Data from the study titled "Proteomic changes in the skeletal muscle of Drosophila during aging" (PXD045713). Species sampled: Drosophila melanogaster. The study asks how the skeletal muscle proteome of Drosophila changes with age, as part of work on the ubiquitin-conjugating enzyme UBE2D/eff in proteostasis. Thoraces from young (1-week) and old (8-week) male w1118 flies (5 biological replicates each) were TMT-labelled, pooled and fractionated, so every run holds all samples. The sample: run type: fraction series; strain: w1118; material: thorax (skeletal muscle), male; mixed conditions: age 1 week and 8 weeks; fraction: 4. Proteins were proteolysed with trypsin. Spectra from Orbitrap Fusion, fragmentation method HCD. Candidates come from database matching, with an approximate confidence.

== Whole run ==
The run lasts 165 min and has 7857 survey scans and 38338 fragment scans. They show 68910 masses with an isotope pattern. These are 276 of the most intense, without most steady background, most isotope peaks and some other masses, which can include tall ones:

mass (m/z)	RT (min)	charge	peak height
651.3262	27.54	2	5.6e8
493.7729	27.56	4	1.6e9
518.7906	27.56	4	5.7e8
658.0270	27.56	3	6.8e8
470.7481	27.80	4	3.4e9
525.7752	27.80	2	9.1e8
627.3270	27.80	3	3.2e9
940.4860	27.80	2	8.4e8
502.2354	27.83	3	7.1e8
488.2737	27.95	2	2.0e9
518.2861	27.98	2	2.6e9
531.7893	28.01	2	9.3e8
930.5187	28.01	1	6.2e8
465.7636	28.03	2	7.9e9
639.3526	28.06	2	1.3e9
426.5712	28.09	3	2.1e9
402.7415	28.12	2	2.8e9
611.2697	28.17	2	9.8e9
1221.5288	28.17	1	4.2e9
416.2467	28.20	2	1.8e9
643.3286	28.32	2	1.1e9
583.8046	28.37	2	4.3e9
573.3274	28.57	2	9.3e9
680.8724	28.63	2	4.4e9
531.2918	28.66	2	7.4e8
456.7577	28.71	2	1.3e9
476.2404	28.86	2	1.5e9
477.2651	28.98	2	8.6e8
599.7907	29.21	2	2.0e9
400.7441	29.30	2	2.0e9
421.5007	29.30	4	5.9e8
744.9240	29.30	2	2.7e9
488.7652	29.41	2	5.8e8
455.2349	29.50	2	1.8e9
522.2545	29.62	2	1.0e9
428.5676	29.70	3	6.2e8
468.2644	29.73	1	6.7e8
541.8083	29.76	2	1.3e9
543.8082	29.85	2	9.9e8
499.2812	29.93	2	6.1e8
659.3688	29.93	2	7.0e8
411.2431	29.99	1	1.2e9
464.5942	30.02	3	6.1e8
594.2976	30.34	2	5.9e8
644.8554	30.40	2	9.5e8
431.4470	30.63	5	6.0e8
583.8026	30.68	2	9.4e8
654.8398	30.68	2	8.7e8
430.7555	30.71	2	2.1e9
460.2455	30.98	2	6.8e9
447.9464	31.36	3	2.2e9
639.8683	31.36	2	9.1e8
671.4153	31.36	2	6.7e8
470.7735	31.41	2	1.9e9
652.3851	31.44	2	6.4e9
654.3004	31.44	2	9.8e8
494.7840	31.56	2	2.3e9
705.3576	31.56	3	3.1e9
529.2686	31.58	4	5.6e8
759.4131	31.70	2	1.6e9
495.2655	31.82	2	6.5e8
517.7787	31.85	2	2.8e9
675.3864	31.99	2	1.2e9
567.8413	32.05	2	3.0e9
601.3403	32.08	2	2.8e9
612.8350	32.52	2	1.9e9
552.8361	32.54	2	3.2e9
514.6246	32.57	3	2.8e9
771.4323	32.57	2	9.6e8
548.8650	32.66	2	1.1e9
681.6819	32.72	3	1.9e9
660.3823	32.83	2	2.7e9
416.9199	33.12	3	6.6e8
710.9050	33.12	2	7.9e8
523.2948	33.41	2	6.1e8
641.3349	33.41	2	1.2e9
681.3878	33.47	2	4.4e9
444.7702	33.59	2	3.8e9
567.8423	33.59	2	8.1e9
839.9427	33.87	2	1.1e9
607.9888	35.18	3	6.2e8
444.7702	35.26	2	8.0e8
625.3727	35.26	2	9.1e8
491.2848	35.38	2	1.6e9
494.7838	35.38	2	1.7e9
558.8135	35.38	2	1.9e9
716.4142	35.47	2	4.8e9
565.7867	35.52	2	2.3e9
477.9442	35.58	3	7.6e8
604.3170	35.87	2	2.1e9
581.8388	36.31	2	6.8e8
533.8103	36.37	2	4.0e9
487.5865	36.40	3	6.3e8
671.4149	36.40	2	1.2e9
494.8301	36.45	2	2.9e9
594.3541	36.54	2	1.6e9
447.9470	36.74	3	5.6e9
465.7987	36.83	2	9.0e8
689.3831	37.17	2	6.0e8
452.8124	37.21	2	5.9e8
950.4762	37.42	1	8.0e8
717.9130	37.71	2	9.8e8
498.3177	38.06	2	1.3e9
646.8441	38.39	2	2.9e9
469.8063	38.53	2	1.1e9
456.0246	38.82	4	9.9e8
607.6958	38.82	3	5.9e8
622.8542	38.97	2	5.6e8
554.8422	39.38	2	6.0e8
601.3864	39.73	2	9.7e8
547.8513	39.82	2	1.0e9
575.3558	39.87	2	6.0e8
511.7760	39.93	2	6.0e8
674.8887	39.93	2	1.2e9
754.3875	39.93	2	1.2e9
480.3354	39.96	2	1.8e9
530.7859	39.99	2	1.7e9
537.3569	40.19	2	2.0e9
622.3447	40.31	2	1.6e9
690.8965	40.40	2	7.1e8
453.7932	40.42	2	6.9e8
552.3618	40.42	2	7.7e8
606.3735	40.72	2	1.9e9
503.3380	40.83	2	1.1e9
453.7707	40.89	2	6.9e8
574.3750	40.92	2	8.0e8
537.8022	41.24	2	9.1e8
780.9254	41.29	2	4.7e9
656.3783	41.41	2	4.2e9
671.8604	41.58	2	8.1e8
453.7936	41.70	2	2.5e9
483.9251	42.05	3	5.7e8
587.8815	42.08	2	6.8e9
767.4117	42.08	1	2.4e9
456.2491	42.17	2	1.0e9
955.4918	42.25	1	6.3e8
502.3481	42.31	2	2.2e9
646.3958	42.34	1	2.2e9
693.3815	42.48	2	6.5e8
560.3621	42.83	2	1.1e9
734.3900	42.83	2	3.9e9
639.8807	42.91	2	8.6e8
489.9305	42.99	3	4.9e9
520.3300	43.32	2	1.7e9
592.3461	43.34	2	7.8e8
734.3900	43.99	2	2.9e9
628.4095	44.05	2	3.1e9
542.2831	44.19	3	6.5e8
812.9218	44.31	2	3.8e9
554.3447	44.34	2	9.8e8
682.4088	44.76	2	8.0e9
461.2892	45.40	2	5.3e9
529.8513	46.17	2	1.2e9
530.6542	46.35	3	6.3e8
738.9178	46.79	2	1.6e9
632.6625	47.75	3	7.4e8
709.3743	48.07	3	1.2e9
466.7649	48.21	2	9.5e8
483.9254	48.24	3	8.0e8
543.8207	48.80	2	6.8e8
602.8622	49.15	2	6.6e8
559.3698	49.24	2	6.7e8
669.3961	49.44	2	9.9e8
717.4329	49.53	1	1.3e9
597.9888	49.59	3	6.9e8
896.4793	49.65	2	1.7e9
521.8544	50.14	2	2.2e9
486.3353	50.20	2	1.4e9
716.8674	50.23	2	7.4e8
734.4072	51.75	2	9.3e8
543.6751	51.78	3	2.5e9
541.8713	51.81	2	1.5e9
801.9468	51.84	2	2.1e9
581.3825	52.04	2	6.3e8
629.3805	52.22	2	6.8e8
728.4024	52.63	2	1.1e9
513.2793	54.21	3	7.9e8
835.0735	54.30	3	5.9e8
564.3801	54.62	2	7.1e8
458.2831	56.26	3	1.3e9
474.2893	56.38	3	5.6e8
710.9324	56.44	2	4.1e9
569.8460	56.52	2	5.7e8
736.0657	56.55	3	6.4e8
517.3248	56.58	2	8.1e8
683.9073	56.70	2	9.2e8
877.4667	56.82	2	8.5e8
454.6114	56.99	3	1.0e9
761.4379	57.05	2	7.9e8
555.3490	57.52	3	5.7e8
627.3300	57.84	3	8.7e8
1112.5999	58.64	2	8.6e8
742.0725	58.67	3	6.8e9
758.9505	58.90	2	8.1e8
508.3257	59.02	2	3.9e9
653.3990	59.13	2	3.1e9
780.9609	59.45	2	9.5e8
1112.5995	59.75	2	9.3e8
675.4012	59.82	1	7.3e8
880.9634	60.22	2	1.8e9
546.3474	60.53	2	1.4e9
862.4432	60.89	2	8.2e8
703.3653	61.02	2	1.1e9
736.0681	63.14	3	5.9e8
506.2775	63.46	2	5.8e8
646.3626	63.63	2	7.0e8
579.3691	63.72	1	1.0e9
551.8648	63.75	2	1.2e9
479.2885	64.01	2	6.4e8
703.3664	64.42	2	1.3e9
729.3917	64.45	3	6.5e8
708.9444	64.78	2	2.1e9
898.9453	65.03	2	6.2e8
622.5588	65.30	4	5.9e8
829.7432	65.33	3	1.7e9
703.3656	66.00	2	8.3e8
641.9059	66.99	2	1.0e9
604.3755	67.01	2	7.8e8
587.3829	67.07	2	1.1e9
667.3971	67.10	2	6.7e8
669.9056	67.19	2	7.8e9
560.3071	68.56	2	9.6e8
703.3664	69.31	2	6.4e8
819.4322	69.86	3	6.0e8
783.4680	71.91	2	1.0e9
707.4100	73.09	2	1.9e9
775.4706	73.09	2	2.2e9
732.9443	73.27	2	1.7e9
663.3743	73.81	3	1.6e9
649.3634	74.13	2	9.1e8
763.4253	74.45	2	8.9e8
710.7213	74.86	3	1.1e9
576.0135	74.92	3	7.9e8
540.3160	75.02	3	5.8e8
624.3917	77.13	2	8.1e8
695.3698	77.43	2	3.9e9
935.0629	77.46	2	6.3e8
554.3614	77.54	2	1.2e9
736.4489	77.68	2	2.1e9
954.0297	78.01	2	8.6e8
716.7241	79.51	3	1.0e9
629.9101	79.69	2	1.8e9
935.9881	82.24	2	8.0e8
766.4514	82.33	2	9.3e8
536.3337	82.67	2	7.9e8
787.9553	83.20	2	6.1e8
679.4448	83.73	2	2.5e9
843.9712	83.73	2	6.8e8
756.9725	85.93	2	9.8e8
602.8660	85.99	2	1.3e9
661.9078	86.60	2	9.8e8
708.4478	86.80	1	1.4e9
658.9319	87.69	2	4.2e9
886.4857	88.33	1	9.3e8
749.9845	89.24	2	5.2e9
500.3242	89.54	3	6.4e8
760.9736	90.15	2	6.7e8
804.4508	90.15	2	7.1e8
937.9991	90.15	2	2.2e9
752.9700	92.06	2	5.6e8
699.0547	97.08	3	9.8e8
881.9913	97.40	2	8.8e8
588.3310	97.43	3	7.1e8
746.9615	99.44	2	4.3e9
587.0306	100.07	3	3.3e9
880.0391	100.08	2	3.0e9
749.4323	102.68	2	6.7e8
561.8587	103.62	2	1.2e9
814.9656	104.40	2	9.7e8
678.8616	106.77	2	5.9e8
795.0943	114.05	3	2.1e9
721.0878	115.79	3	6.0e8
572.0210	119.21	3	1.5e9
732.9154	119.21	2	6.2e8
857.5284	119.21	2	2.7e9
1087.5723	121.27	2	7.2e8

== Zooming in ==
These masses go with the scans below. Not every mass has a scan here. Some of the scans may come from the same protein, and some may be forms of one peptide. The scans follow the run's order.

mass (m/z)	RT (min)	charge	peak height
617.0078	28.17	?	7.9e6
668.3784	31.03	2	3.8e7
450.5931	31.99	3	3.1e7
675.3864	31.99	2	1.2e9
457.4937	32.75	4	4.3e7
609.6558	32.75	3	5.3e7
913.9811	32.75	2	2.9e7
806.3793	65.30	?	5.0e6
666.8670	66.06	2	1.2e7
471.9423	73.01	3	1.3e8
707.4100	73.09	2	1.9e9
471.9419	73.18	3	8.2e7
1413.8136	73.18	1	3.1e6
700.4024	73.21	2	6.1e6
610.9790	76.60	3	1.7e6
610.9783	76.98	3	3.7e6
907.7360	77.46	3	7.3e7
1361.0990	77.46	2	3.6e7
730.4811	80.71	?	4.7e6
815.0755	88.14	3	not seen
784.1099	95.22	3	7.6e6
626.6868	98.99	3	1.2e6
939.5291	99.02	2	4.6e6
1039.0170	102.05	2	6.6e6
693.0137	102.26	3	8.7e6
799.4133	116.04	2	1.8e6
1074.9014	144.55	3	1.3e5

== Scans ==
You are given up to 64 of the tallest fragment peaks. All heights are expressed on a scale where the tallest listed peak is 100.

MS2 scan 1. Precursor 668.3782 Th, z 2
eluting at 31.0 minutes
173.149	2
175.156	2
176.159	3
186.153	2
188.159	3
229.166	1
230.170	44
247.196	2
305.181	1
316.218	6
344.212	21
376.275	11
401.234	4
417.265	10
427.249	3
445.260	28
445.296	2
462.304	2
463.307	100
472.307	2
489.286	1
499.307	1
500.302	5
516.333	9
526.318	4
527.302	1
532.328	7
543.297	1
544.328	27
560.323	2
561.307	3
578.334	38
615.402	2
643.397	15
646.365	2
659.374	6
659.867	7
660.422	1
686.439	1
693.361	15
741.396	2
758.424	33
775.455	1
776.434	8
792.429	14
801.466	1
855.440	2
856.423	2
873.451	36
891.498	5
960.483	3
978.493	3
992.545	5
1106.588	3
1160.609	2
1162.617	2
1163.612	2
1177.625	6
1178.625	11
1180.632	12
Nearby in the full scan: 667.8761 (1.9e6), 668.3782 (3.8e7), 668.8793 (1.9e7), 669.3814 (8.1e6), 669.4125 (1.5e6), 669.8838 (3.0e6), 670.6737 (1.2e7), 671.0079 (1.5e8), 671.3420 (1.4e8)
Fragment assignments: y1 at 376.275; y2 at 463.307; y3 at 578.334; y4 at 693.361; y5 at 792.429; y6 at 891.498; y7 at 992.545; b1 at 344.212; b2 at 445.260; b3 at 544.328; b4 at 643.397; b5 at 758.424; b6 at 873.451; b7 at 960.483; y2-H2O at 445.296; y3-H2O at 560.323; y3-NH3 at 561.307; b2-H2O at 427.249; b3-H2O at 526.318; b3-NH3 at 527.302; b5-NH3 at 741.396; b6-H2O at 855.440; b6-NH3 at 856.423; a1 at 316.218; a2 at 417.265; a3 at 516.333; a4 at 615.402; prec-H2O^2 at 659.374; prec-NH3^2 at 659.867; tag ion at 230.170
Proposed sequence: (tmt)-NTVVDDSK(tmt)
How sure: very high
Protein: a variant or close relative of 14-3-3 protein zeta (14-3-3zeta, P29310)

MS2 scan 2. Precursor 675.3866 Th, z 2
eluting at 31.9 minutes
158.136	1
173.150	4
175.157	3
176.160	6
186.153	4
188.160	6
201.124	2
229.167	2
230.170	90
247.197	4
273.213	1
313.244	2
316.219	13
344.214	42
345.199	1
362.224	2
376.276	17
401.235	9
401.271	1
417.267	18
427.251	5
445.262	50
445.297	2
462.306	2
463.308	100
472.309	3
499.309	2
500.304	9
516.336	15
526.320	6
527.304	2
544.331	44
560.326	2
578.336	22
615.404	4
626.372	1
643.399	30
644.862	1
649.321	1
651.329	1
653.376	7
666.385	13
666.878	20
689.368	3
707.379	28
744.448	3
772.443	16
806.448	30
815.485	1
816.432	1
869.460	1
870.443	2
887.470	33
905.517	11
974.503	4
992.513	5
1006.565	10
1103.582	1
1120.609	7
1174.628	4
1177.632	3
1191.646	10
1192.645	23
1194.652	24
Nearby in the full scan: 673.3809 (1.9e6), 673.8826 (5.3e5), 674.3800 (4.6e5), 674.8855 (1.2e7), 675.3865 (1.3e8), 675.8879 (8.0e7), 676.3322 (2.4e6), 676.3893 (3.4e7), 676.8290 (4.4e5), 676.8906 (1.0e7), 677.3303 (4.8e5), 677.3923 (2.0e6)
Fragment assignments: y1 at 376.276; y2 at 463.308; y3 at 578.336; y4 at 707.379; y5 at 806.448; y6 at 905.517; y7 at 1006.565; b1 at 344.214; b2 at 445.262; b3 at 544.331; b4 at 643.399; b5 at 772.443; b6 at 887.470; b7 at 974.503; y2-H2O at 445.297; y3-H2O at 560.326; y4-H2O at 689.368; b2-H2O at 427.251; b3-H2O at 526.320; b3-NH3 at 527.304; b4-NH3 at 626.372; b6-H2O at 869.460; b6-NH3 at 870.443; a1 at 316.219; a2 at 417.267; a3 at 516.336; a4 at 615.404; a5 at 744.448; prec-H2O^2 at 666.385; prec-NH3^2 at 666.878; internal TV at 201.124; tag ion at 230.170
Proposed sequence: (tmt)-NTVVEDSK(tmt)
How sure: very high
Protein: a variant or close relative of 14-3-3 protein zeta (14-3-3zeta, P29310)

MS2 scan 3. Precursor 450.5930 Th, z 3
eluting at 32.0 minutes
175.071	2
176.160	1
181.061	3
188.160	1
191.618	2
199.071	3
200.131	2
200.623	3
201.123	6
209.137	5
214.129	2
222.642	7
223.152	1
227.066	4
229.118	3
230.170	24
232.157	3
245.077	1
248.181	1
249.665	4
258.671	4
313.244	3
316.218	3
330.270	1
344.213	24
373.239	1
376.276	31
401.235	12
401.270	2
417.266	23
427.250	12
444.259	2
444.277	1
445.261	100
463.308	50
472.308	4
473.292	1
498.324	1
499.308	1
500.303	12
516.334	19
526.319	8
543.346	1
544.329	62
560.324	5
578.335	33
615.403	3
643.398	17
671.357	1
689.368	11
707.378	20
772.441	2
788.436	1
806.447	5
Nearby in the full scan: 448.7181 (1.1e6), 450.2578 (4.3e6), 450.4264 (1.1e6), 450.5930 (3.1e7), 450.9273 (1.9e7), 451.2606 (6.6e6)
Same neutral mass as scan 2, at another charge and at about the same time. The peaks in common include that scan's b3, b4, b5, y1, y2, y3, y4 and y5.
Fragment assignments: y1 at 376.276; y2 at 463.308; y2^2 at 232.157; y3 at 578.335; y4 at 707.378; y5 at 806.447; b1 at 344.213; b2 at 445.261; b3 at 544.329; b4 at 643.398; b5 at 772.441; y2-H2O^2 at 223.152; y3-H2O at 560.324; y4-H2O at 689.368; y5-H2O at 788.436; y6-H2O^2 at 444.259; b2-H2O at 427.250; b3-H2O at 526.319; a1 at 316.218; a2 at 417.266; a3 at 516.334; a4 at 615.403; internal TV at 201.123; internal ED-H2O at 227.066; internal VE at 229.118; internal ED at 245.077; tag ion at 230.170
Proposed sequence: (tmt)-NTVVEDSK(tmt)
How sure: very high
Protein: a variant or close relative of 14-3-3 protein zeta (14-3-3zeta, P29310)

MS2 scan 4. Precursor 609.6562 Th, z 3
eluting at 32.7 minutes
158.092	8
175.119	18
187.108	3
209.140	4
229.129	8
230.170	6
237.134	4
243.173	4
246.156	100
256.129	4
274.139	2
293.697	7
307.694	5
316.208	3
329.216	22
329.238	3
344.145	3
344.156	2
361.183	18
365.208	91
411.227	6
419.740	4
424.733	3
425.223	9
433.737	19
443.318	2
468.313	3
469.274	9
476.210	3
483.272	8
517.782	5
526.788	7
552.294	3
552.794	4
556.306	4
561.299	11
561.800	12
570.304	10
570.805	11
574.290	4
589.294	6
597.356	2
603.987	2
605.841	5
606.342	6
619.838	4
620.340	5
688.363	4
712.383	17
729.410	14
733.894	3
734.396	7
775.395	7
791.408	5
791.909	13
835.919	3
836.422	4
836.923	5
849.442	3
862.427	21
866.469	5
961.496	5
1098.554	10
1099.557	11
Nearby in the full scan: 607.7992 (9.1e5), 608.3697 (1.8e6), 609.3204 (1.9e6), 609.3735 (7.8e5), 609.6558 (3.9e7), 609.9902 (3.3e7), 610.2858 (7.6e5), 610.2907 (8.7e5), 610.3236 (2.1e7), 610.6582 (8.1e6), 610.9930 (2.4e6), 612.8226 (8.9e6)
Fragment assignments: y1 at 175.119; y2 at 246.156; y3 at 361.183; y4 at 476.210; y5 at 589.294; y6 at 688.363; y7 at 775.395; y8 at 862.427; y9 at 961.496; y10 at 1098.554; b1 at 329.238; b2^2 at 243.173; b3^2 at 307.694; b4 at 729.410; b4^2 at 365.208; b5 at 866.469; b5^2 at 433.737; b6^2 at 483.272; b7^2 at 526.788; b8^2 at 570.304; b9^2 at 619.838; b11^2 at 733.894; b12^2 at 791.408; y1-NH3 at 158.092; y2-NH3 at 229.129; y3-NH3 at 344.156; b2-NH3 at 468.313; b3-NH3 at 597.356; b4-NH3 at 712.383; b5-NH3 at 849.442; b5-H2O^2 at 424.733; b5-NH3^2 at 425.223; b7-H2O^2 at 517.782; b8-H2O^2 at 561.299; prec-NH3^3 at 603.987; internal VS at 187.108; internal HV-CO at 209.140; internal HV at 237.134; internal VSS-H2O at 256.129; internal VSS at 274.139; internal LDD at 344.145; tag ion at 230.170; b8-H2O^2 isotope at 561.800; b8^2 isotope at 570.805; b9^2 isotope at 620.340; y10 isotope at 1099.557
Proposed sequence: (tmt)-VREDHVSSVLDDAR
How sure: very high
Protein: V-type proton ATPase subunit E (Vha26, P54611)

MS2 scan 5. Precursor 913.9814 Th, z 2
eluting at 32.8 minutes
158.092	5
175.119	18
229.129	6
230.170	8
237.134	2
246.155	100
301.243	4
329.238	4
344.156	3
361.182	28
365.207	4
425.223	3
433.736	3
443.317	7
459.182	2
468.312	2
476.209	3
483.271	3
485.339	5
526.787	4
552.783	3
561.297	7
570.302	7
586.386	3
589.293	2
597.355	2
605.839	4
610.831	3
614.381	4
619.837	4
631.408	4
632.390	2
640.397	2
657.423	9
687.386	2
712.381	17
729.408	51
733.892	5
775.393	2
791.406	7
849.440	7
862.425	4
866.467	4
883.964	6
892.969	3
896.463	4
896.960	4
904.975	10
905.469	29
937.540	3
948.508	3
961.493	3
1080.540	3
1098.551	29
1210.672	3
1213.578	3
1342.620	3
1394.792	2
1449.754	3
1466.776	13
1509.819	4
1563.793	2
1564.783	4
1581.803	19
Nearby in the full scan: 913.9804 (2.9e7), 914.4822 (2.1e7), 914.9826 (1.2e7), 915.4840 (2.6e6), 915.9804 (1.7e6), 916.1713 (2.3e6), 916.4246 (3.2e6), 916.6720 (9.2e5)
The same neutral mass as scan 4, in a different charge state and at about the same time. The peaks in common include that scan's y2, y3, y4, y5, y7, y8, y9 and y10.
Fragment assignments: y1 at 175.119; y2 at 246.155; y3 at 361.182; y4 at 476.209; y5 at 589.293; y7 at 775.393; y8 at 862.425; y9 at 961.493; y10 at 1098.551; y11 at 1213.578; y12 at 1342.620; b1 at 329.238; b2 at 485.339; b3 at 614.381; b4 at 729.408; b5 at 866.467; b7^2 at 526.787; b8^2 at 570.302; b9^2 at 619.837; b11 at 1466.776; b11^2 at 733.892; b12 at 1581.803; b12^2 at 791.406; y1-NH3 at 158.092; y2-NH3 at 229.129; y3-NH3 at 344.156; y4-NH3 at 459.182; y10-H2O at 1080.540; b2-NH3 at 468.312; b3-NH3 at 597.355; b4-NH3 at 712.381; b5-NH3 at 849.440; b6-NH3 at 948.508; b8-H2O^2 at 561.297; b9-H2O^2 at 610.831; b11-NH3 at 1449.754; b12-H2O at 1563.793; b12-NH3 at 1564.783; a1 at 301.243; a3 at 586.386; prec-H2O^2 at 904.975; prec-NH3^2 at 905.469; internal HV at 237.134; tag ion at 230.170
Proposed sequence: (tmt)-VREDHVSSVLDDAR
How sure: very high
Protein: V-type proton ATPase subunit E (Vha26, P54611)

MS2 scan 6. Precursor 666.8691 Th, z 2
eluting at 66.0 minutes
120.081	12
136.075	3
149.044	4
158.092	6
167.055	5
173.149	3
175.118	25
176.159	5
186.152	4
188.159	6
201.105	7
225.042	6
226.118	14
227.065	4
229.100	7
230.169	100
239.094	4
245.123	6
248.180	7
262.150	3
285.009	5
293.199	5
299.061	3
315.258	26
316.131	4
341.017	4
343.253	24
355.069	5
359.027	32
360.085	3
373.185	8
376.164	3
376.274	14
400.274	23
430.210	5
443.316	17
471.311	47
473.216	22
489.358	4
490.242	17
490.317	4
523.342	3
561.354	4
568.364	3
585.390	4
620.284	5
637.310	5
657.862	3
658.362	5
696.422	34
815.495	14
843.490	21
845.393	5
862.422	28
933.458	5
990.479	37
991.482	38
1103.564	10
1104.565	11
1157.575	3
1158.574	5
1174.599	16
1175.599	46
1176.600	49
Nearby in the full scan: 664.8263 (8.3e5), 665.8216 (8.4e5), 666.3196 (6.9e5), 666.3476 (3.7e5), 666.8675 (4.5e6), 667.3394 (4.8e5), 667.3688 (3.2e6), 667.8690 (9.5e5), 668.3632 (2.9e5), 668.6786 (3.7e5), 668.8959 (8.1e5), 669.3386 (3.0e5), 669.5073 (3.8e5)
Fragment assignments: y1 at 175.118; y2 at 262.150; y4 at 490.242; y5 at 637.310; y7 at 862.422; y8 at 933.458; y9 at 990.479; b1 at 343.253; b2 at 400.274; b3 at 471.311; b4 at 568.364; b5 at 696.422; b6 at 843.490; y1-NH3 at 158.092; y2-NH3 at 245.123; y3-NH3 at 376.164; y4-NH3 at 473.216; y5-NH3 at 620.284; y7-NH3 at 845.393; a1 at 315.258; a3 at 443.316; a6 at 815.495; prec-H2O^2 at 657.862; internal PM-CO at 201.105; internal PQ at 226.118; internal PM at 229.100; internal PMS at 316.131; internal PQF at 373.185; F immonium at 120.081; tag ion at 230.169; y9 isotope at 991.482
Proposed sequence: (tmt)-IGAPQFPMSR
How sure: very high
Protein: GH01974p (Nepl15, Q95U74)

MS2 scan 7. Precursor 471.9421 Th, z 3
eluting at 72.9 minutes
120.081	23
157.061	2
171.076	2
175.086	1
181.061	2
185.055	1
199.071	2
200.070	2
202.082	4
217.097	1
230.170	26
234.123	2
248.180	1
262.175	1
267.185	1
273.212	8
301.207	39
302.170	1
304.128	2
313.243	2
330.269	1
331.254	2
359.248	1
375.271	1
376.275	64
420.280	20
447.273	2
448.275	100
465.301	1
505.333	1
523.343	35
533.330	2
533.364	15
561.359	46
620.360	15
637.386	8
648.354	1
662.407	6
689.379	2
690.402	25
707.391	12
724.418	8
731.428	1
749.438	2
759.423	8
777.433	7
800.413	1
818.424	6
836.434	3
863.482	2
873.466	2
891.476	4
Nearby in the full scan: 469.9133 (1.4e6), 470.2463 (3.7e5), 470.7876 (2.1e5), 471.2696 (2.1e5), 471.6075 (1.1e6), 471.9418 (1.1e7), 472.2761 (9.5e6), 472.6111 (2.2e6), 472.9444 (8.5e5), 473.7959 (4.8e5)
Fragment assignments: y1 at 376.275; y2 at 523.343; y2^2 at 262.175; y3 at 637.386; y4 at 724.418; b1 at 301.207; b2 at 448.275; b3 at 561.359; b4 at 690.402; b5 at 777.433; b6 at 891.476; y1-NH3 at 359.248; y2-H2O at 505.333; y3-NH3 at 620.360; y4-NH3 at 707.391; y5-NH3 at 836.434; b5-H2O at 759.423; b6-H2O at 873.466; a1 at 273.212; a2 at 420.280; a3 at 533.364; a4 at 662.407; a5 at 749.438; a6 at 863.482; internal SN at 202.082; F immonium at 120.081; tag ion at 230.170
Proposed sequence: (tmt)-AFIESNFK(tmt)
How sure: very high
Protein: GH15296p (Scp1, Q8MSI2)

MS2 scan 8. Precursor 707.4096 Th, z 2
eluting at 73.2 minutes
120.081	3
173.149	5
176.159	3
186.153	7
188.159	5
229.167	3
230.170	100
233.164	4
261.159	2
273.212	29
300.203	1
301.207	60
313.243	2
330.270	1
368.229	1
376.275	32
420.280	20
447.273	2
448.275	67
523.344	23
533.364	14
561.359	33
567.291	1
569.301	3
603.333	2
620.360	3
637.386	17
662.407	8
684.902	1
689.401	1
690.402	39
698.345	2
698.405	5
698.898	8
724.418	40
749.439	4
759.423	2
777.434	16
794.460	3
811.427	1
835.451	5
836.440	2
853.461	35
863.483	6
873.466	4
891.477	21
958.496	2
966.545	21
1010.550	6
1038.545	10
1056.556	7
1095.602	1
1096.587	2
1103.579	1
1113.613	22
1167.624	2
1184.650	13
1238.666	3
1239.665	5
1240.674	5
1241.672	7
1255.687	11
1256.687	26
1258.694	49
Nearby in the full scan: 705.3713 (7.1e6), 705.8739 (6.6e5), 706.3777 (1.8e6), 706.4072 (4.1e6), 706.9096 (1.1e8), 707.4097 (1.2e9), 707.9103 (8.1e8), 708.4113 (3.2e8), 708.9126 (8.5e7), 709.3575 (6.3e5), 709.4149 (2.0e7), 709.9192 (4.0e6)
Same neutral mass as scan 7, in a different charge state and at about the same time. The peaks in common include scan 7's b3, b4, b5, b6, y1, y2, y3 and y4.
Fragment assignments: y1 at 376.275; y2 at 523.344; y3 at 637.386; y4 at 724.418; y5 at 853.461; y6 at 966.545; y7 at 1113.613; b1 at 301.207; b2 at 448.275; b3 at 561.359; b4 at 690.402; b5 at 777.434; b6 at 891.477; b7 at 1038.545; y3-NH3 at 620.360; y5-H2O at 835.451; y5-NH3 at 836.440; y7-H2O at 1095.602; y7-NH3 at 1096.587; b5-H2O at 759.423; b6-H2O at 873.466; a1 at 273.212; a2 at 420.280; a3 at 533.364; a4 at 662.407; a5 at 749.439; a6 at 863.483; a7 at 1010.550; prec-H2O^2 at 698.405; prec-NH3^2 at 698.898; internal FI-CO at 233.164; internal FI at 261.159; F immonium at 120.081; tag ion at 230.170
Proposed sequence: (tmt)-AFIESNFK(tmt)
How sure: very high
Protein: GH15296p (Scp1, Q8MSI2)

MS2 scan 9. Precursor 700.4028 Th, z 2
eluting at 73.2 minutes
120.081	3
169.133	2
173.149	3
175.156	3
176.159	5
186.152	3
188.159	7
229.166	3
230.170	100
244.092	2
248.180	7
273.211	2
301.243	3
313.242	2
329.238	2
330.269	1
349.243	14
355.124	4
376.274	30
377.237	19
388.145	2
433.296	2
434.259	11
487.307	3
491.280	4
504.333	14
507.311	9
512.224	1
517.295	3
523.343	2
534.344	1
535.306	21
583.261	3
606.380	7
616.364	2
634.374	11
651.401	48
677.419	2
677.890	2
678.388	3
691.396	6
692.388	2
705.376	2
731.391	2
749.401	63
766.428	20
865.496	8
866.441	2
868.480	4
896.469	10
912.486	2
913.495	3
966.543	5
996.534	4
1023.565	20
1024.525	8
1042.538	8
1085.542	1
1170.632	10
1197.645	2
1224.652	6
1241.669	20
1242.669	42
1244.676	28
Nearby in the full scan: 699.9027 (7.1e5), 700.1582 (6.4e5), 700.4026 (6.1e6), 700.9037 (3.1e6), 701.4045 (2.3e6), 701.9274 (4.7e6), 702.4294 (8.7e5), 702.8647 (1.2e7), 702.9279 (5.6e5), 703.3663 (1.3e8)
Fragment assignments: y1 at 376.274; y2 at 504.333; y3 at 651.401; y4 at 766.428; y5 at 865.496; y6 at 966.543; y7 at 1023.565; b1 at 377.237; b2 at 434.259; b3 at 535.306; b4 at 634.374; b5 at 749.401; b6 at 896.469; b7 at 1024.525; y2-NH3 at 487.307; b3-H2O at 517.295; b4-H2O at 616.364; b5-H2O at 731.391; a1 at 349.243; a3 at 507.311; a4 at 606.380; a6 at 868.480; a7 at 996.534; prec-H2O^2 at 691.396; F immonium at 120.081; tag ion at 230.170
Proposed sequence: (tmt)-FGTVDFQK(tmt)
How sure: very high
Protein: Anaphase-promoting complex subunit 10 (APC10, Q9V831)

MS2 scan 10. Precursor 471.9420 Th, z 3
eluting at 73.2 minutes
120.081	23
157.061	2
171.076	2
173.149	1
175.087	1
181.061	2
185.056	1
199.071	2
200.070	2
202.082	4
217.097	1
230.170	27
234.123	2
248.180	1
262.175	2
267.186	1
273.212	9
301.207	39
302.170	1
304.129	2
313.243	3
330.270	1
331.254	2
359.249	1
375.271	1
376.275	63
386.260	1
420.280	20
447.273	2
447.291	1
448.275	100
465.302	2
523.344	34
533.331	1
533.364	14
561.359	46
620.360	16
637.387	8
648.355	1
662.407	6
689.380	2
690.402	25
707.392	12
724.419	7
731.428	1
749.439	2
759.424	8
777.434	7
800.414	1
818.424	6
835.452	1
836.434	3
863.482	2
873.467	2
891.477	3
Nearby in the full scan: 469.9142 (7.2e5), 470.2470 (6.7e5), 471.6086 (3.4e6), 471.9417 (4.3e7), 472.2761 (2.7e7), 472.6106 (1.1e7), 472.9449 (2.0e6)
The same precursor as scan 7 and at about the same time. Recurring here: scan 7's b4, b5, b6, y1, y2, y2^2, y3 and y4.
Fragment assignments: y1 at 376.275; y2 at 523.344; y2^2 at 262.175; y3 at 637.387; y4 at 724.419; b1 at 301.207; b2 at 448.275; b3 at 561.359; b4 at 690.402; b5 at 777.434; b6 at 891.477; y1-NH3 at 359.249; y3-NH3 at 620.360; y4-NH3 at 707.392; y5-H2O at 835.452; y5-NH3 at 836.434; b5-H2O at 759.424; b6-H2O at 873.467; a1 at 273.212; a2 at 420.280; a3 at 533.364; a4 at 662.407; a5 at 749.439; a6 at 863.482; internal SN at 202.082; F immonium at 120.081; tag ion at 230.170
Proposed sequence: (tmt)-AFIESNFK(tmt)
How sure: very high
Protein: GH15296p (Scp1, Q8MSI2)

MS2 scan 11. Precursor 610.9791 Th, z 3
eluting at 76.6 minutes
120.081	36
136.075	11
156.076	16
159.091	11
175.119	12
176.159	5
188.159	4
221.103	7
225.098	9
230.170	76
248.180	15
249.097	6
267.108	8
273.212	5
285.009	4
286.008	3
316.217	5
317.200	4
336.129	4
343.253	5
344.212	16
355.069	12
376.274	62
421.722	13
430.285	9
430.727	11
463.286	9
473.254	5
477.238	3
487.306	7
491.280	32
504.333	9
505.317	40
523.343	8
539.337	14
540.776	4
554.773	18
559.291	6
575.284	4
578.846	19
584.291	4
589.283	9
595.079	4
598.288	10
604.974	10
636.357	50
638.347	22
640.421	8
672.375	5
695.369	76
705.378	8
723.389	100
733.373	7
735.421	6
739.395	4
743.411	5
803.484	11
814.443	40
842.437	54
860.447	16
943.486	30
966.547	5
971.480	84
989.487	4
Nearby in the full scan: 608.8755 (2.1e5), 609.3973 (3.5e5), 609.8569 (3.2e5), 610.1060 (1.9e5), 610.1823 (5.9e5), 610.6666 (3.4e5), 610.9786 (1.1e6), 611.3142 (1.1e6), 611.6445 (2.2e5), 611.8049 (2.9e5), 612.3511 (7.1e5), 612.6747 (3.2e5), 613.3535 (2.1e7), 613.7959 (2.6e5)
Fragment assignments: y1 at 376.274; y2 at 505.317; y3 at 636.357; y4 at 723.389; y5 at 860.447; y5^2 at 430.727; y6 at 989.487; b1 at 344.212; b2 at 491.280; b3 at 638.347; b4 at 695.369; b5 at 842.437; b6 at 971.480; b7^2 at 554.773; b8^2 at 598.288; y2-H2O at 487.306; y4-H2O at 705.378; y5-H2O^2 at 421.722; b8-H2O^2 at 589.283; a1 at 316.217; a2 at 463.286; a5 at 814.443; a6 at 943.486; prec-H2O^3 at 604.974; internal HS at 225.098; internal EH-H2O at 249.097; internal EH at 267.108; F immonium at 120.081; tag ion at 230.170
Proposed sequence: (tmt)-NFFGFEHSMEK(tmt)
How sure: very high
Protein: Protein real-time (retm, Q9VMD6)

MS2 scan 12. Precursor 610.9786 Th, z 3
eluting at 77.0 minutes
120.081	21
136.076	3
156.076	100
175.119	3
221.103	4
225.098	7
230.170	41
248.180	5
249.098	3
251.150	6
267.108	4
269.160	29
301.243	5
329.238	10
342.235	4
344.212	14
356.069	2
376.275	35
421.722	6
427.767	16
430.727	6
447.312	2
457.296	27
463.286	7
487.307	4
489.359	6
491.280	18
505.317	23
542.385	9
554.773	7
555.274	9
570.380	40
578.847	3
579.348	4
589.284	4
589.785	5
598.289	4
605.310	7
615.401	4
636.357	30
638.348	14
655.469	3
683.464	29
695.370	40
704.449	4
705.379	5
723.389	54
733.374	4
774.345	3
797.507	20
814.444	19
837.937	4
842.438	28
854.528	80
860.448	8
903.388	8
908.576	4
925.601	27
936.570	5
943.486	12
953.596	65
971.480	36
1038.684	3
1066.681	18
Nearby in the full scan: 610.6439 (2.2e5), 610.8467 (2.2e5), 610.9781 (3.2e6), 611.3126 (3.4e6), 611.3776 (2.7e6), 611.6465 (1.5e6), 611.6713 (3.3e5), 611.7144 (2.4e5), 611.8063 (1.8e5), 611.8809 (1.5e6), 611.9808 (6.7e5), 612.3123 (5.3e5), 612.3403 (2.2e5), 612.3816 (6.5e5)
Same precursor as scan 11 and at about the same time. Recurring here: scan 11's b7^2, b8^2, y1, y2, y3, y4, y5 and y5^2.
Fragment assignments: y1 at 376.275; y2 at 505.317; y3 at 636.357; y4 at 723.389; y5 at 860.448; y5^2 at 430.727; b1 at 344.212; b2 at 491.280; b3 at 638.348; b4 at 695.370; b5 at 842.438; b6 at 971.480; b7^2 at 554.773; b8^2 at 598.289; y2-H2O at 487.307; y4-H2O at 705.379; y5-H2O^2 at 421.722; b8-H2O^2 at 589.284; a2 at 463.286; a5 at 814.444; a6 at 943.486; F immonium at 120.081; tag ion at 230.170; b7^2 isotope at 555.274; b8-H2O^2 isotope at 589.785
Proposed sequence: (tmt)-NFFGFEHSMEK(tmt)
How sure: very high
Protein: Protein real-time (retm, Q9VMD6)

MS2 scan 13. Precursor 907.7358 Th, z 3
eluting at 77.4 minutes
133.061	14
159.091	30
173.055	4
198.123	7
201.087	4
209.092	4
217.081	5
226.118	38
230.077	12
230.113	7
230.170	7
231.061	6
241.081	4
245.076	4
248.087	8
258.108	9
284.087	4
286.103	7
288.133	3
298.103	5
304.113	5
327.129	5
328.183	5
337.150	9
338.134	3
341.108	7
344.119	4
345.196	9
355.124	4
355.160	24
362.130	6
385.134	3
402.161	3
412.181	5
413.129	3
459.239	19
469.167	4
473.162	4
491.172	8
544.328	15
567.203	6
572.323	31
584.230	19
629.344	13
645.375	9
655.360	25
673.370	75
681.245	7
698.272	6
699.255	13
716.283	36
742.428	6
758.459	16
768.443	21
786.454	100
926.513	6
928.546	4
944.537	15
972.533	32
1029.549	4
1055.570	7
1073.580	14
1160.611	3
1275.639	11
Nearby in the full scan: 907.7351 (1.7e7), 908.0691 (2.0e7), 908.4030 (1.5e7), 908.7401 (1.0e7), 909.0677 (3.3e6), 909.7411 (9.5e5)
Fragment assignments: y1 at 133.061; y2 at 248.087; y4 at 362.130; y5 at 491.172; y7 at 716.283; b1 at 345.196; b2 at 459.239; b3 at 572.323; b4 at 673.370; b5 at 786.454; b6 at 972.533; b7 at 1073.580; b8 at 1160.611; b9 at 1275.639; y2-H2O at 230.077; y2-NH3 at 231.061; y4-H2O at 344.119; y5-H2O at 473.162; y7-H2O at 698.272; y7-NH3 at 699.255; b4-H2O at 655.360; b5-H2O at 768.443; b7-H2O at 1055.570; a3 at 544.328; a4 at 645.375; a5 at 758.459; a6 at 944.537; internal GD at 173.055; internal PQ-CO at 198.123; internal EA at 201.087; internal DT at 217.081; internal PQ at 226.118; internal TQ at 230.113; internal DE at 245.076; internal QE at 258.108; internal TSD-H2O at 286.103; internal WT at 288.133; internal TSD at 304.113; internal EPQ-H2O at 337.150; internal EPQ at 355.160; internal DTQG at 402.161; internal PQEG at 412.181; internal PQEGGD at 584.230; W immonium at 159.091; tag ion at 230.170
Proposed sequence: (tmt)-DNLTLWTSDTQGDEAEPQEGGDN
How sure: very high
Protein: 14-3-3 protein zeta (14-3-3zeta, P29310)

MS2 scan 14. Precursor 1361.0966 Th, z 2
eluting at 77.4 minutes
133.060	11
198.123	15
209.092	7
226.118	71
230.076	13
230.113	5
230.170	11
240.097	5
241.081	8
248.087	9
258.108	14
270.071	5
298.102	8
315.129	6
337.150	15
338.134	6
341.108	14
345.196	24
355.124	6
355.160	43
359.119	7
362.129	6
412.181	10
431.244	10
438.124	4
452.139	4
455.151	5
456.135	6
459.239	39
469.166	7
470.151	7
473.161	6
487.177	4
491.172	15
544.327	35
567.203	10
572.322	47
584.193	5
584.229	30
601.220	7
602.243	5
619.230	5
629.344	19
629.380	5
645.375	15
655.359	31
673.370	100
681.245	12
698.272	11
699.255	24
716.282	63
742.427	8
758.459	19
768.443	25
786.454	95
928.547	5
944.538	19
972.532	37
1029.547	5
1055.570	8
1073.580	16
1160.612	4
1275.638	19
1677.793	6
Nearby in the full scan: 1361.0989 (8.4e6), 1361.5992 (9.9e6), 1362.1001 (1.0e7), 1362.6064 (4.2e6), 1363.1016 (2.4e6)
Same neutral mass as scan 13, at another charge and at about the same time. Shared peaks include that scan's b7, b8, b9, y1, y2, y4, y5 and y7.
Fragment assignments: y1 at 133.060; y2 at 248.087; y4 at 362.129; y5 at 491.172; y6 at 619.230; y7 at 716.282; b1 at 345.196; b2 at 459.239; b3 at 572.322; b4 at 673.370; b5 at 786.454; b6 at 972.532; b7 at 1073.580; b8 at 1160.612; b9 at 1275.638; y2-H2O at 230.076; y5-H2O at 473.161; y6-H2O at 601.220; y7-H2O at 698.272; y7-NH3 at 699.255; b4-H2O at 655.359; b5-H2O at 768.443; b7-H2O at 1055.570; a2 at 431.244; a3 at 544.327; a4 at 645.375; a5 at 758.459; a6 at 944.538; internal PQ-CO at 198.123; internal PQ at 226.118; internal TQ at 230.113; internal QE-H2O at 240.097; internal QE at 258.108; internal QEG at 315.129; internal EPQ-H2O at 337.150; internal EPQ at 355.160; internal EGGD at 359.119; internal PQEG at 412.181; internal PQEGGD at 584.229; tag ion at 230.170
Proposed sequence: (tmt)-DNLTLWTSDTQGDEAEPQEGGDN
How sure: very high
Protein: 14-3-3 protein zeta (14-3-3zeta, P29310)

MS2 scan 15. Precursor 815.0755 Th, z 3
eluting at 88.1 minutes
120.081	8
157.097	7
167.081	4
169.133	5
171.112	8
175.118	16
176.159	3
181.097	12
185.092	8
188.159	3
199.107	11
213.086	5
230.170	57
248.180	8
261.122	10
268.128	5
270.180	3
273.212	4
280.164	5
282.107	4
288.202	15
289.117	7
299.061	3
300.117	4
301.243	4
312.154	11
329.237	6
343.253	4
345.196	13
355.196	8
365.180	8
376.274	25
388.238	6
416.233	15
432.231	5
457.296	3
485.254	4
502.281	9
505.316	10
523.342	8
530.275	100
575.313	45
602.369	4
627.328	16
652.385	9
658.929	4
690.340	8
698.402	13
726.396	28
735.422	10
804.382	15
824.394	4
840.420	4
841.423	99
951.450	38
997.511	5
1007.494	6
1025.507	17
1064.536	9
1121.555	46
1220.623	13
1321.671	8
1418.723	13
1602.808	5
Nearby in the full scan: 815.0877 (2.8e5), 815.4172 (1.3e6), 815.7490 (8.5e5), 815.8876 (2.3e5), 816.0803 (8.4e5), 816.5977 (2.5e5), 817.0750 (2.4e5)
Fragment assignments: y1 at 175.118; y2 at 288.202; y5 at 575.313; y6 at 690.340; y7 at 804.382; y8 at 951.450; y9 at 1064.536; y10 at 1121.555; y11 at 1220.623; y12 at 1321.671; y13 at 1418.723; y15 at 1602.808; b1 at 345.196; b2 at 416.233; b3 at 530.275; b4 at 627.328; b5 at 726.396; b6 at 841.423; b8 at 1025.507; b6-NH3 at 824.394; b8-H2O at 1007.494; a2 at 388.238; a3 at 502.281; a5 at 698.402; a8 at 997.511; internal VG at 157.097; internal PS-H2O at 167.081; internal GI at 171.112; internal PT-H2O at 181.097; internal PS at 185.092; internal PT at 199.107; internal DP at 213.086; internal VGI at 270.180; internal DPS-H2O at 282.107; internal DPS at 300.117; internal PVD at 312.154; internal PTVG at 355.196; F immonium at 120.081; tag ion at 230.170
Proposed sequence: (tmt)-DANPVDPSPTVGIFNDGTELR
How sure: high
Protein: Protein turtle (tutl, Q967D7)

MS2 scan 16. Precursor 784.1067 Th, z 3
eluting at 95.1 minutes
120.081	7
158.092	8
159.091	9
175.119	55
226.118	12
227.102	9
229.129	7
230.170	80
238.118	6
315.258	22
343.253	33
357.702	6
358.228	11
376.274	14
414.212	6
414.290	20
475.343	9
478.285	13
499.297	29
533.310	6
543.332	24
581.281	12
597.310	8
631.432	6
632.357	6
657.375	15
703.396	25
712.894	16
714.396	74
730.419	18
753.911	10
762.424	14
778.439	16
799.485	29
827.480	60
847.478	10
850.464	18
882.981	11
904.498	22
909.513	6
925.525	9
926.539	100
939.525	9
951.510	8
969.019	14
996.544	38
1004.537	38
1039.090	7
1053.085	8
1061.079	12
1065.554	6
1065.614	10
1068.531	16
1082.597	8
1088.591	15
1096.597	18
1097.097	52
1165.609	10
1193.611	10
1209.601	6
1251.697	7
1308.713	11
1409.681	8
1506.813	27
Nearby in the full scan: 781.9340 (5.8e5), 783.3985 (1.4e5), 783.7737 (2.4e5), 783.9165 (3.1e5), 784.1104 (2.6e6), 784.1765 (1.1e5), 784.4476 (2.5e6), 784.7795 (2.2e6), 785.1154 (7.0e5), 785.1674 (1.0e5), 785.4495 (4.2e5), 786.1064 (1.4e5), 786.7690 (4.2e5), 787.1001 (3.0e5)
Fragment assignments: y1 at 175.119; y7 at 730.419; y9 at 926.539; y14^2 at 762.424; y16^2 at 847.478; y17^2 at 904.498; y18^2 at 969.019; y19^2 at 1004.537; b1 at 343.253; b2 at 414.290; b3 at 543.332; b4 at 657.375; b5 at 714.396; b6 at 827.480; b9 at 1082.597; b11^2 at 712.894; b15^2 at 882.981; b16^2 at 939.525; b17^2 at 996.544; b18^2 at 1053.085; y1-NH3 at 158.092; y2-NH3 at 229.129; y9-NH3 at 909.513; y10-NH3 at 1065.614; y10-NH3^2 at 533.310; y11-NH3 at 1251.697; y12-NH3 at 1308.713; y14-NH3 at 1506.813; y14-NH3^2 at 753.911; a1 at 315.258; a6 at 799.485; prec-NH3^3 at 778.439; W immonium at 159.091; tag ion at 230.170
Proposed sequence: (tmt)-LAENGLPTGWRPVGSLNLAR
How sure: very high
Protein: RE39339p (Pdpr, Q8MQN6)

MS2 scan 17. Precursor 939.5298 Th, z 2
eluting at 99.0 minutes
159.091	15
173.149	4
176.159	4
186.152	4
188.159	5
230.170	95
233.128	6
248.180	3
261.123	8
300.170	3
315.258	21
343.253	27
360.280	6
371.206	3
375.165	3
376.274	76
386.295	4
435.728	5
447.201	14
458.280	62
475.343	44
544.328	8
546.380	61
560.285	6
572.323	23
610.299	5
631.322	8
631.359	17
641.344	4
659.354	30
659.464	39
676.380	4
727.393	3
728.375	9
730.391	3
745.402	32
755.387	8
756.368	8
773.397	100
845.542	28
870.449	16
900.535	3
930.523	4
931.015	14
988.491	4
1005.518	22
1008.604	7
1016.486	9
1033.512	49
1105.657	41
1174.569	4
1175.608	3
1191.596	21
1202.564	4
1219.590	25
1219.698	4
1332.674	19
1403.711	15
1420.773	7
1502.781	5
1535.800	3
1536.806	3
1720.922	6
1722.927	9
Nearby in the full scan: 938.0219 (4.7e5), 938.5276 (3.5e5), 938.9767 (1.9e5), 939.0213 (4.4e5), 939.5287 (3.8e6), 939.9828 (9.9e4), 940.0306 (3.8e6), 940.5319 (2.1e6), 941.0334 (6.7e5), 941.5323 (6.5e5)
Fragment assignments: y1 at 376.274; y2 at 475.343; y3 at 546.380; y4 at 659.464; y5 at 845.542; y6 at 1008.604; y7 at 1105.657; y8 at 1219.698; y10 at 1420.773; y11 at 1535.800; b1 at 343.253; b2 at 458.280; b3 at 572.323; b4 at 659.354; b5 at 773.397; b6 at 870.449; b7 at 1033.512; b8 at 1219.590; b9 at 1332.674; b10 at 1403.711; b11 at 1502.781; b4-H2O at 641.344; b5-H2O at 755.387; b5-NH3 at 756.368; b7-NH3 at 1016.486; b8-NH3 at 1202.564; a1 at 315.258; a3 at 544.328; a4 at 631.359; a5 at 745.402; a7 at 1005.518; a8 at 1191.596; prec-H2O^2 at 930.523; prec-NH3^2 at 931.015; internal PY-CO at 233.128; internal PY at 261.123; internal WL at 300.170; internal WLA at 371.206; internal NPY at 375.165; internal PYW at 447.201; internal PYWL at 560.285; internal PYWLA at 631.322; internal PYWLAV at 730.391; W immonium at 159.091; tag ion at 230.170; y11 isotope at 1536.806
Proposed sequence: (tmt)-LDNSNPYWLAVK(tmt)
How sure: very high
Protein: N-acyl-aliphatic-L-amino acid amidohydrolase (Dmel\CG6733, Q9VCQ9)

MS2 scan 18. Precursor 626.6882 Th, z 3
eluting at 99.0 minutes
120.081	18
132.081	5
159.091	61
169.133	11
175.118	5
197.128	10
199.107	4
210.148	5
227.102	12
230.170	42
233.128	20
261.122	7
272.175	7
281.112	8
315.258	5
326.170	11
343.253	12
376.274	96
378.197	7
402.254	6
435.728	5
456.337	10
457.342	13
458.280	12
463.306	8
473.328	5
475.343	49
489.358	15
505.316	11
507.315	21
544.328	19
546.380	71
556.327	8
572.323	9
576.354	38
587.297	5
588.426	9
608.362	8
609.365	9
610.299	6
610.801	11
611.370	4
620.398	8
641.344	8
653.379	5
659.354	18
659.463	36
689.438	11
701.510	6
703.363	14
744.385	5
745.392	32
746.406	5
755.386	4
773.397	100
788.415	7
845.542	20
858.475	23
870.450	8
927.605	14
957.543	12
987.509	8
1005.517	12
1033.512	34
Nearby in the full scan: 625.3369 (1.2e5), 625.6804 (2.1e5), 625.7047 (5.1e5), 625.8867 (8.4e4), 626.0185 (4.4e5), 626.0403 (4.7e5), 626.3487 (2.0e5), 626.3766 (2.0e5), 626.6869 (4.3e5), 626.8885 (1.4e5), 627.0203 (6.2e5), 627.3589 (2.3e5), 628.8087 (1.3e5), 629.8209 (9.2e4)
The same neutral mass as scan 17, at another charge and at about the same time. The peaks in common include that scan's b5, b6, b7, y1, y2, y3, y4 and y5.
Fragment assignments: y1 at 376.274; y2 at 475.343; y3 at 546.380; y4 at 659.463; y5 at 845.542; b1 at 343.253; b2 at 458.280; b3 at 572.323; b4 at 659.354; b5 at 773.397; b6 at 870.450; b7 at 1033.512; b4-H2O at 641.344; b5-H2O at 755.386; a1 at 315.258; a3 at 544.328; a7 at 1005.517; internal PY-CO at 233.128; internal PY at 261.122; W immonium at 159.091; tag ion at 230.170
Proposed sequence: (tmt)-LDNSNPYWLAVK(tmt)
How sure: very high
Protein: N-acyl-aliphatic-L-amino acid amidohydrolase (Dmel\CG6733, Q9VCQ9)

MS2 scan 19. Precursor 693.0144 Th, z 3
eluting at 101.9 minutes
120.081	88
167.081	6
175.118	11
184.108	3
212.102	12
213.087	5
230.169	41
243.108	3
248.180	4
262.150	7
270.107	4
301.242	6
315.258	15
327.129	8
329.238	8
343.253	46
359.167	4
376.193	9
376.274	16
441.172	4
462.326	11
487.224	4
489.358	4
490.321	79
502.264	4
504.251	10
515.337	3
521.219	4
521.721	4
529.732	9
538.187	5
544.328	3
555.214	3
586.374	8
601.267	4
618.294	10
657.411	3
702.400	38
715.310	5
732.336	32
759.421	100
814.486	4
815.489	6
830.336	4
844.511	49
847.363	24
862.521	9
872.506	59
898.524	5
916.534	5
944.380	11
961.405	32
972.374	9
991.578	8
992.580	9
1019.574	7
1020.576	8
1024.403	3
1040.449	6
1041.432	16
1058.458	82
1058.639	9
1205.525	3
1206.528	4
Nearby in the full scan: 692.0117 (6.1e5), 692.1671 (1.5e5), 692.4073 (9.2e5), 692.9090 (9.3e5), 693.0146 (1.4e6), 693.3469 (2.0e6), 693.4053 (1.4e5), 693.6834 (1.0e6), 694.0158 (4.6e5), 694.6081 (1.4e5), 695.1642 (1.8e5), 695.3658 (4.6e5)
Fragment assignments: y1 at 175.118; y2 at 262.150; y3 at 376.193; y4 at 504.251; y5 at 618.294; y6 at 732.336; y7 at 847.363; y8 at 961.405; y9 at 1058.458; y9^2 at 529.732; y10 at 1205.525; b1 at 343.253; b2 at 490.321; b4 at 702.400; b5 at 759.421; b6 at 872.506; b7 at 1019.574; y3-NH3 at 359.167; y4-NH3 at 487.224; y5-NH3 at 601.267; y6-NH3 at 715.310; y7-NH3 at 830.336; y8-NH3 at 944.380; y9-H2O at 1040.449; y9-NH3 at 1041.432; y9-NH3^2 at 521.219; a1 at 315.258; a2 at 462.326; a6 at 844.511; a7 at 991.578; internal PN-CO at 184.108; internal PN at 212.102; internal PD at 213.087; internal NQ at 243.108; internal PDG at 270.107; internal PND at 327.129; internal PNDN at 441.172; internal PNDNN at 555.214; F immonium at 120.081; tag ion at 230.169; y9-NH3^2 isotope at 521.721; a7 isotope at 992.580; b7 isotope at 1020.576; y10 isotope at 1206.528
Proposed sequence: (tmt)-LFPDGLFPNDNNQNSR
How sure: very high
Protein: Stress-activated protein kinase JNK (bsk, P92208)

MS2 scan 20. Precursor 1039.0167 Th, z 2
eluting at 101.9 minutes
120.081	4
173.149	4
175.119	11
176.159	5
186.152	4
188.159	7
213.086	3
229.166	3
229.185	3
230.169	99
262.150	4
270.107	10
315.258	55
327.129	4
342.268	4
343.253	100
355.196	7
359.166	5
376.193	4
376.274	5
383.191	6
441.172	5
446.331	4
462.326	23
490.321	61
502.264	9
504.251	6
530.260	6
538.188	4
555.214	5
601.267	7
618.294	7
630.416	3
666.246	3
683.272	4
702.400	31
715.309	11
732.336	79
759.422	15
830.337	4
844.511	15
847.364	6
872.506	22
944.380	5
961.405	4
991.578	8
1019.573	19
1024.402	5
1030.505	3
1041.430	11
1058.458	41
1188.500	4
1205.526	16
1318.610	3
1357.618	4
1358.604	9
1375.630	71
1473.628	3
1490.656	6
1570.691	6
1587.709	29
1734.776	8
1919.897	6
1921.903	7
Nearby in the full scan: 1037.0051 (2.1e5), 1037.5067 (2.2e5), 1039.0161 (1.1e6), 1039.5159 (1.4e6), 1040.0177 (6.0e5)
The same neutral mass as scan 19, at another charge and at about the same time. Shared peaks include that scan's y3, y4, y5, y6, y7, y8, y9 and y10.
Fragment assignments: y1 at 175.119; y2 at 262.150; y3 at 376.193; y4 at 504.251; y5 at 618.294; y6 at 732.336; y7 at 847.364; y8 at 961.405; y9 at 1058.458; y10 at 1205.526; y11 at 1318.610; y12 at 1375.630; y13 at 1490.656; y14 at 1587.709; y15 at 1734.776; b1 at 343.253; b2 at 490.321; b4 at 702.400; b5 at 759.422; b6 at 872.506; b7 at 1019.573; y3-NH3 at 359.166; y5-NH3 at 601.267; y6-NH3 at 715.309; y7-NH3 at 830.337; y8-NH3 at 944.380; y9-NH3 at 1041.430; y10-NH3 at 1188.500; y12-H2O at 1357.618; y12-NH3 at 1358.604; y13-NH3 at 1473.628; y14-NH3 at 1570.691; a1 at 315.258; a2 at 462.326; a6 at 844.511; a7 at 991.578; prec-NH3^2 at 1030.505; internal PD at 213.086; internal PDG at 270.107; internal PND at 327.129; internal PDGL at 383.191; internal PNDN at 441.172; internal PDGLF at 530.260; internal PNDNN at 555.214; internal PNDNNQ at 683.272; F immonium at 120.081; tag ion at 230.169
Proposed sequence: (tmt)-LFPDGLFPNDNNQNSR
How sure: very high
Protein: Stress-activated protein kinase JNK (bsk, P92208)

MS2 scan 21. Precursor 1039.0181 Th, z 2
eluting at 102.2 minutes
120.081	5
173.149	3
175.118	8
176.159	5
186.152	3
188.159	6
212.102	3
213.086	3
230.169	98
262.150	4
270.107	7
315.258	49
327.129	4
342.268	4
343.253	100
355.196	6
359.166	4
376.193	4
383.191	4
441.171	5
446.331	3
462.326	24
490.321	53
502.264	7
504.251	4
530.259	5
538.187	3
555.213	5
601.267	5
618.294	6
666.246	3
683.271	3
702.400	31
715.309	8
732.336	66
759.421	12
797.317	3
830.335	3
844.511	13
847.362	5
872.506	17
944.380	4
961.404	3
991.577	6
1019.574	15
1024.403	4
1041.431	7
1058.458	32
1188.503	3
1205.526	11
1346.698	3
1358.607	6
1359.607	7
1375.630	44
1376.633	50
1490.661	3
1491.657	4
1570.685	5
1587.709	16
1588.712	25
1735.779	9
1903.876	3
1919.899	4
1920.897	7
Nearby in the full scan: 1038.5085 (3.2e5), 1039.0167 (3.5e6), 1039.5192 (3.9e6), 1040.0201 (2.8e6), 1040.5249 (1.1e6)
The same neutral mass as scan 19, at another charge and at about the same time. Shared peaks include that scan's y3, y4, y5, y6, y7, y8, y9 and y10.
Fragment assignments: y1 at 175.118; y2 at 262.150; y3 at 376.193; y4 at 504.251; y5 at 618.294; y6 at 732.336; y7 at 847.362; y8 at 961.404; y9 at 1058.458; y10 at 1205.526; y12 at 1375.630; y13 at 1490.661; y14 at 1587.709; b1 at 343.253; b2 at 490.321; b4 at 702.400; b5 at 759.421; b6 at 872.506; b7 at 1019.574; y3-NH3 at 359.166; y5-NH3 at 601.267; y6-NH3 at 715.309; y7-NH3 at 830.335; y8-NH3 at 944.380; y9-NH3 at 1041.431; y10-NH3 at 1188.503; y12-NH3 at 1358.607; y14-NH3 at 1570.685; a1 at 315.258; a2 at 462.326; a6 at 844.511; a7 at 991.577; internal PN at 212.102; internal PD at 213.086; internal PDG at 270.107; internal PND at 327.129; internal PDGL at 383.191; internal PNDN at 441.171; internal PDGLF at 530.259; internal PNDNN at 555.213; internal PNDNNQ at 683.271; F immonium at 120.081; tag ion at 230.169; y12-NH3 isotope at 1359.607; y12 isotope at 1376.633; y13 isotope at 1491.657; y14 isotope at 1588.712
Proposed sequence: (tmt)-LFPDGLFPNDNNQNSR
How sure: very high
Protein: Stress-activated protein kinase JNK (bsk, P92208)

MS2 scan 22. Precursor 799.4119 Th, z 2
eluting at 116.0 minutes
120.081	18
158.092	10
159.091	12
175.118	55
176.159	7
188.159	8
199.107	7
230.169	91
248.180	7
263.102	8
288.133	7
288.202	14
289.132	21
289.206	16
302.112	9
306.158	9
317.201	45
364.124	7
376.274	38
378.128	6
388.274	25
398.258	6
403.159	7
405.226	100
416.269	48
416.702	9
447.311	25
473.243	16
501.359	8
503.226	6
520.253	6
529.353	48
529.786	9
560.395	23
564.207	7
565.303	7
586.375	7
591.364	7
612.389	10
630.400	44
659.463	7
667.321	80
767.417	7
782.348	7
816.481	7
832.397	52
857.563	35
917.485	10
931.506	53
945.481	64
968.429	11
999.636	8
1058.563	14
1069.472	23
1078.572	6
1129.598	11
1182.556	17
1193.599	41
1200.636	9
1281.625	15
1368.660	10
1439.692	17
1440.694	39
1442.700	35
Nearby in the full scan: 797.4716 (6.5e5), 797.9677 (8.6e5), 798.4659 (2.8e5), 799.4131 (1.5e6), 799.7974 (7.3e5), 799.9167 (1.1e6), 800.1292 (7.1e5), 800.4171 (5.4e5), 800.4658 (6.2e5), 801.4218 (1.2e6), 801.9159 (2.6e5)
Fragment assignments: y1 at 175.118; y2 at 306.158; y3 at 405.226; y4 at 520.253; y5 at 667.321; y6 at 782.348; y7 at 968.429; y8 at 1069.472; y9 at 1182.556; y10 at 1281.625; b1 at 317.201; b2 at 416.269; b3 at 529.353; b4 at 630.400; b5 at 816.481; b6 at 931.506; b7 at 1078.572; b8 at 1193.599; y1-NH3 at 158.092; y2-NH3 at 289.132; y4-NH3 at 503.226; b2-H2O at 398.258; b4-H2O at 612.389; a1 at 289.206; a2 at 388.274; a3 at 501.359; internal DF at 263.102; internal TW at 288.133; internal WD at 302.112; internal DFD at 378.128; internal TWD at 403.159; internal WDFD at 564.207; F immonium at 120.081; W immonium at 159.091; tag ion at 230.169
Proposed sequence: (tmt)-SVLTWDFDVMR
How sure: very high
Protein: Protein real-time (retm, Q9VMD6)

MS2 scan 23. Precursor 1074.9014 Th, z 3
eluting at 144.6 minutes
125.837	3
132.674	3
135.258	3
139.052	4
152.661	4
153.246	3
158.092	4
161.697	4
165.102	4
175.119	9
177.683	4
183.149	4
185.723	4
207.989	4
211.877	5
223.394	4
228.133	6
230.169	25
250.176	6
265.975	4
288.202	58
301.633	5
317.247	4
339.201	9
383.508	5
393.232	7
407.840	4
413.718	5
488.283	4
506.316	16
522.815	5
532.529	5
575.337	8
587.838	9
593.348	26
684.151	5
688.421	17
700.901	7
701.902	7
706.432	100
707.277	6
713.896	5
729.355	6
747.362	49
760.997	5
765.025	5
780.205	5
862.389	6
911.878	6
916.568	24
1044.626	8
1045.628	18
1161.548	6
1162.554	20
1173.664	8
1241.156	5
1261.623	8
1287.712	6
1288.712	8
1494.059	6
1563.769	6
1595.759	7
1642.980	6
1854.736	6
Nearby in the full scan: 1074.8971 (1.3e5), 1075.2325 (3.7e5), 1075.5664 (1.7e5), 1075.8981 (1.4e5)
Fragment assignments: y1 at 175.119; y2 at 288.202; y7 at 747.362; y8 at 862.389; y10 at 1161.548; y14 at 1595.759; b1 at 393.232; b2 at 506.316; b3 at 593.348; b4 at 706.432; b6 at 916.568; b7 at 1044.626; b8 at 1173.664; b9 at 1287.712; y1-NH3 at 158.092; y7-H2O at 729.355; b3-H2O at 575.337; b4-H2O at 688.421; internal NI at 228.133; internal PLQ at 339.201; tag ion at 230.169; b9 isotope at 1288.712
Proposed sequence: (tmt)-YLSLPLQENIVQATYVWIDGTGEDLR
How sure: very high
Protein: Glutamine synthetase 2 cytoplasmic (Gs2, P20478)

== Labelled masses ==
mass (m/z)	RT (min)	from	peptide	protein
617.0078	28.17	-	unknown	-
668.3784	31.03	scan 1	(tmt)-NTVVDDSK(tmt)	a variant or close relative of 14-3-3zeta
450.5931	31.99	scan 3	(tmt)-NTVVEDSK(tmt)	a variant or close relative of 14-3-3zeta
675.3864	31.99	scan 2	(tmt)-NTVVEDSK(tmt)	a variant or close relative of 14-3-3zeta
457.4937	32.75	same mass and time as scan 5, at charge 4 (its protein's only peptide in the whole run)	(tmt)-VREDHVSSVLDDAR	Vha26 (rests on one peptide)
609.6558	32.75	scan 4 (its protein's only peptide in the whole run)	(tmt)-VREDHVSSVLDDAR	Vha26 (rests on one peptide)
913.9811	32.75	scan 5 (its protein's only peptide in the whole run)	(tmt)-VREDHVSSVLDDAR	Vha26 (rests on one peptide)
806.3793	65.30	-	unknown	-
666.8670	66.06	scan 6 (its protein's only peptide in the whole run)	(tmt)-IGAPQFPMSR	Nepl15 (rests on one peptide)
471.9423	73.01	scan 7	(tmt)-AFIESNFK(tmt)	Scp1
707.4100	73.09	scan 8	(tmt)-AFIESNFK(tmt)	Scp1
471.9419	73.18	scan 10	(tmt)-AFIESNFK(tmt)	Scp1
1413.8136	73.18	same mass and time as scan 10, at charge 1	(tmt)-AFIESNFK(tmt)	Scp1
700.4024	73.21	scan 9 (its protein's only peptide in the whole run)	(tmt)-FGTVDFQK(tmt)	APC10 (rests on one peptide)
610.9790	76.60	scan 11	(tmt)-NFFGFEHSMEK(tmt)	retm
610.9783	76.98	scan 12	(tmt)-NFFGFEHSMEK(tmt)	retm
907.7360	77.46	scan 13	(tmt)-DNLTLWTSDTQGDEAEPQEGGDN	14-3-3zeta
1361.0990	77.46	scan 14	(tmt)-DNLTLWTSDTQGDEAEPQEGGDN	14-3-3zeta
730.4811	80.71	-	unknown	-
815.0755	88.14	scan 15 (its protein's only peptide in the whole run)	(tmt)-DANPVDPSPTVGIFNDGTELR	tutl (rests on one peptide)
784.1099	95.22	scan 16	(tmt)-LAENGLPTGWRPVGSLNLAR	Pdpr
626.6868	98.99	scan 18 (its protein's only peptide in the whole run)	(tmt)-LDNSNPYWLAVK(tmt)	N-acyl-aliphatic-L-amino acid amidohydrolase (Q9VCQ9) (rests on one peptide)
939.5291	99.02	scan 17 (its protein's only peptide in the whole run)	(tmt)-LDNSNPYWLAVK(tmt)	N-acyl-aliphatic-L-amino acid amidohydrolase (Q9VCQ9) (rests on one peptide)
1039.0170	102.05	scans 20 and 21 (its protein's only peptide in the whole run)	(tmt)-LFPDGLFPNDNNQNSR	bsk (rests on one peptide)
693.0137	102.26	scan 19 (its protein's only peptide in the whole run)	(tmt)-LFPDGLFPNDNNQNSR	bsk (rests on one peptide)
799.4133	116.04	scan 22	(tmt)-SVLTWDFDVMR	retm
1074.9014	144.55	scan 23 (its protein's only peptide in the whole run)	(tmt)-YLSLPLQENIVQATYVWIDGTGEDLR	Gs2 (rests on one peptide)

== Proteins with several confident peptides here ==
- Scans 1, 2, 3, 13 and 14: 3 peptides of 14-3-3 protein zeta (14-3-3zeta, P29310) or of its close relatives.
- Scans 11, 12 and 22: 2 peptides of Protein real-time (retm, Q9VMD6). These scans cover residues 136-146 and 538-548 of its 659 residues.